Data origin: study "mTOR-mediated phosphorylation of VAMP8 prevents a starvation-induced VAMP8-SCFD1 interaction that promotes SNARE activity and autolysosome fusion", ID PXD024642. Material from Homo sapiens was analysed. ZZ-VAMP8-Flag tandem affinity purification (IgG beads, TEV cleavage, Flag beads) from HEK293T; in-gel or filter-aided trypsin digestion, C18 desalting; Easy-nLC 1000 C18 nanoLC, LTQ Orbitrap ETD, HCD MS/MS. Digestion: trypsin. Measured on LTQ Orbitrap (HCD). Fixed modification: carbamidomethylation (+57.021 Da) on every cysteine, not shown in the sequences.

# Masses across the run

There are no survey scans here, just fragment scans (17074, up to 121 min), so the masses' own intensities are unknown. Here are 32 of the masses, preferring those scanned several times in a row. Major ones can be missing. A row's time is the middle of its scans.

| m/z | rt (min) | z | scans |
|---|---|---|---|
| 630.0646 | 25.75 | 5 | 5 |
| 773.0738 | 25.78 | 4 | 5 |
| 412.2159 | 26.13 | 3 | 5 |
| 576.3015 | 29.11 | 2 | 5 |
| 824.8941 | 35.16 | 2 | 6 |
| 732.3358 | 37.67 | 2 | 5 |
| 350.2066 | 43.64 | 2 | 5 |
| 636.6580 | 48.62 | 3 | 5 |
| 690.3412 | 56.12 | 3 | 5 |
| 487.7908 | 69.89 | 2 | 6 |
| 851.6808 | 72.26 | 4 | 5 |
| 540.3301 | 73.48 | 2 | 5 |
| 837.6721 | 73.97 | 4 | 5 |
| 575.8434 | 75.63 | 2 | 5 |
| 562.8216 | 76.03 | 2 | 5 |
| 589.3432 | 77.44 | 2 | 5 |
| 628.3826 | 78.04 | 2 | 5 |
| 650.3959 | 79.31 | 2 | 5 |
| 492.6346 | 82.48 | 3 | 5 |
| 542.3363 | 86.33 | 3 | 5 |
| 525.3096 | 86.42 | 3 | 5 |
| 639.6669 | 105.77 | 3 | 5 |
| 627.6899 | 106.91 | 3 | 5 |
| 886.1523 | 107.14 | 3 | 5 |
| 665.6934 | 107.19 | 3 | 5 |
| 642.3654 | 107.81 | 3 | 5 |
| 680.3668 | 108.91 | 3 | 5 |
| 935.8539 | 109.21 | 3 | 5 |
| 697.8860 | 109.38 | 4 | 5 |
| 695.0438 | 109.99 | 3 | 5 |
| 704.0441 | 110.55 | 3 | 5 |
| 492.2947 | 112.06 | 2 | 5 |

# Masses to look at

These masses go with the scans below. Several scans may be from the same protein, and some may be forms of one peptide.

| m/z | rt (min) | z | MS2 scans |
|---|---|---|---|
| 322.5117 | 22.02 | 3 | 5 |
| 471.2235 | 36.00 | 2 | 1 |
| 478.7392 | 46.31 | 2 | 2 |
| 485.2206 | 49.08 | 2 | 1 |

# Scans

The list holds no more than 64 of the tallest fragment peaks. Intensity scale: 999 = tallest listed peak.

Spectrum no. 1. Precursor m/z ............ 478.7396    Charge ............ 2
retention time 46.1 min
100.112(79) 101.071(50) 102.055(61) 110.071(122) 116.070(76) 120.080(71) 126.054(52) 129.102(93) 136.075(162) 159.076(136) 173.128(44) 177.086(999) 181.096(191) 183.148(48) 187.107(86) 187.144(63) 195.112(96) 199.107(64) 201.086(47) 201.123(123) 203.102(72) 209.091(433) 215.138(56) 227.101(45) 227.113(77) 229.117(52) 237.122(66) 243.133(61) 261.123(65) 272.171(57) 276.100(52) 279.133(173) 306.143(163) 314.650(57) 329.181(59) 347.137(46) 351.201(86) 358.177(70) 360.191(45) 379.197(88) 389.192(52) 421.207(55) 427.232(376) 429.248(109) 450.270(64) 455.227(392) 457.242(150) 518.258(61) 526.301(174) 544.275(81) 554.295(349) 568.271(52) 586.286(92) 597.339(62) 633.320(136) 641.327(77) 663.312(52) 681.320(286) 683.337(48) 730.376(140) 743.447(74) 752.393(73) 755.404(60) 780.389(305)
Fragment annotation:
177.086 → y2 +SA
633.320 → y6
730.376 → y7 +P
227.101 → b2 +EP
421.207 → b4 +PP
518.258 → b5 +P
681.320 → b6 +Y
780.389 → b7 +V
159.076 → y2-H2O
209.091 → b2-H2O
306.143 → b3-H2O
663.312 → b6-H2O
102.055 → a1
199.107 → a2
752.393 → a7
358.177 → int(PPY)
360.191 → int(PYV)
455.227 → int(PPPY)
457.242 → int(PPYV)
544.275 → int(PPYVS)
554.295 → int(PPPYV)
641.327 → int(PPPYVS)
136.075 → imm(Y)
Possible identities:
  EPPPPYVSA (99%)

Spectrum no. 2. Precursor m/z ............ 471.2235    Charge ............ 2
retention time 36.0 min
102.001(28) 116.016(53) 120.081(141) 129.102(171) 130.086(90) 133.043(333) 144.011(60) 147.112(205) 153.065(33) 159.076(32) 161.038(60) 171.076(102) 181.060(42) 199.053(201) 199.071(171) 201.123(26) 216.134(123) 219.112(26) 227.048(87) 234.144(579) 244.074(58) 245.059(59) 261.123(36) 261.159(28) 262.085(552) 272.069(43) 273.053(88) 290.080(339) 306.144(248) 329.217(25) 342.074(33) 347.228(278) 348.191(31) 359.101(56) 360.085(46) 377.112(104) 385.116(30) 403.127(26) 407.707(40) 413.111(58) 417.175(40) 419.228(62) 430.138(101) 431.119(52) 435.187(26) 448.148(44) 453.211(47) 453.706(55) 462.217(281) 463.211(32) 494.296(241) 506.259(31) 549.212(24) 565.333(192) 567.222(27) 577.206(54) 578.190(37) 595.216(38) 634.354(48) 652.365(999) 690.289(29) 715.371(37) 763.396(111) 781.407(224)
Fragment annotation:
147.112 → y1 +K
234.144 → y2 +S
347.228 → y3 +L
494.296 → y4 +F
565.333 → y5 +A
652.365 → y6 +S
781.407 → y7 +E
290.080 → b2 +CE
377.112 → b3 +S
448.148 → b4 +A
595.216 → b5 +F
129.102 → y1-H2O
130.086 → y1-NH3
216.134 → y2-H2O
329.217 → y3-H2O
634.354 → y6-H2O
763.396 → y7-H2O
272.069 → b2-H2O
359.101 → b3-H2O
430.138 → b4-H2O
577.206 → b5-H2O
690.289 → b6-H2O
133.043 → a1
262.085 → a2
567.222 → a5
462.217 → prec-H2O 2+
159.076 → int(SA)
201.123 → int(LS)
219.112 → int(AF)
261.159 → int(FL)
306.144 → int(SAF)
348.191 → int(FLS)
419.228 → int(SAFL)
435.187 → int(ESAF)
120.081 → imm(F)
Possible identities:
  CESAFLSK (99%)

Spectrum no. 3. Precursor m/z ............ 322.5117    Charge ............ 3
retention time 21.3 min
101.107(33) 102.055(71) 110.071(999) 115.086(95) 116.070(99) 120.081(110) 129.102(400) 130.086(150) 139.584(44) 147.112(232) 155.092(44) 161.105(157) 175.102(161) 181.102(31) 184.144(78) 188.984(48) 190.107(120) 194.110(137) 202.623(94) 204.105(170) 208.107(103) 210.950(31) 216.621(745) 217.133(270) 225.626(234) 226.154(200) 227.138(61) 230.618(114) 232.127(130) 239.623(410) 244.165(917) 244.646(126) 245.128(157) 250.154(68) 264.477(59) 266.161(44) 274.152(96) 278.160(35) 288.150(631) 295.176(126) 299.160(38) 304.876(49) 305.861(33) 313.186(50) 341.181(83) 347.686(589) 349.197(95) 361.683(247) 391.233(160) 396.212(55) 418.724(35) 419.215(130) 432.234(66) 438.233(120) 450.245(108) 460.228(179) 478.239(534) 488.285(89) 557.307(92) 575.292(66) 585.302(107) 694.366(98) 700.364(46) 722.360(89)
Fragment annotation:
147.112 → y1 +K
244.165 → y2 +P
391.233 → y3 +F
488.285 → y4 +P
244.646 → y4 2+
478.239 → b3 +WKY
239.623 → b3 2+
575.292 → b4 +P
288.150 → b4 2+
722.360 → b5 +F
361.683 → b5 2+
129.102 → y1-H2O
130.086 → y1-NH3
226.154 → y2-H2O
227.138 → y2-NH3
460.228 → b3-H2O
230.618 → b3-H2O 2+
450.245 → a3
694.366 → a5
101.107 → imm(K)
120.081 → imm(F)
Possible identities:
  WKYPFPK (75%)

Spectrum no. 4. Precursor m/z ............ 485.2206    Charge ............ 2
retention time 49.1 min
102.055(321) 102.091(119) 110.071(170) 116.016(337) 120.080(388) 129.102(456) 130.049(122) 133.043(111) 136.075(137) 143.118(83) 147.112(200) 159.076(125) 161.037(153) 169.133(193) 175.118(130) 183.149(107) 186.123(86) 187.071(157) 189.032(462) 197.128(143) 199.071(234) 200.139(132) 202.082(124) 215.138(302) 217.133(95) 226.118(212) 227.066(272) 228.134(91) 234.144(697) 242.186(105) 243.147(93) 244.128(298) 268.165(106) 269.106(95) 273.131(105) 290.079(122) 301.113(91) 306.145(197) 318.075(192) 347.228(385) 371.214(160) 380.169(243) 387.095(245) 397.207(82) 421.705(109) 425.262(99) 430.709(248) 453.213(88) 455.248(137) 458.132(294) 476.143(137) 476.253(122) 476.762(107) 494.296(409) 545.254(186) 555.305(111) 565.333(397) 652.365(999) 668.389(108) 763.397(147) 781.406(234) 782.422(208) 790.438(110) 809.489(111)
Relative to scan 2, this peptide measures about 27.99 Da heavier. Shared peaks include that scan's y1, y2, y3, y4, y5, y6 and y7. Shifted by that mass: that scan's b2 to 318.075, b4 to 476.143.
Fragment annotation:
147.112 → y1 +K
234.144 → y2 +S
347.228 → y3 +L
494.296 → y4 +F
565.333 → y5 +A
652.365 → y6 +S
781.406 → y7 +E
189.032 → b1 +[Formyl]-C
318.075 → b2 +E
476.143 → b4 +SA
129.102 → y1-H2O
763.397 → y7-H2O
387.095 → b3-H2O
458.132 → b4-H2O
161.037 → a1
290.079 → a2
159.076 → int(SA)
306.145 → int(SAF)
102.055 → imm(E)
120.080 → imm(F)
133.043 → imm(C(cam))
Possible identities:
  [Formyl]-CESAFLSK (90%)

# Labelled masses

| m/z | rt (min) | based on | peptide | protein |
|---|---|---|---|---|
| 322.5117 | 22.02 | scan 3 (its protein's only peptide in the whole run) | WKYPFPK (uncertain) | ERN1, if the peptide is right (rests on one peptide) |
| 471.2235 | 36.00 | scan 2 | CESAFLSK | RPL24 |
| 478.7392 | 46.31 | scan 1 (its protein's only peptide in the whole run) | EPPPPYVSA | LAPTM4B (rests on one peptide) |
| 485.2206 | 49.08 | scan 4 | [Formyl]-CESAFLSK | RPL24 |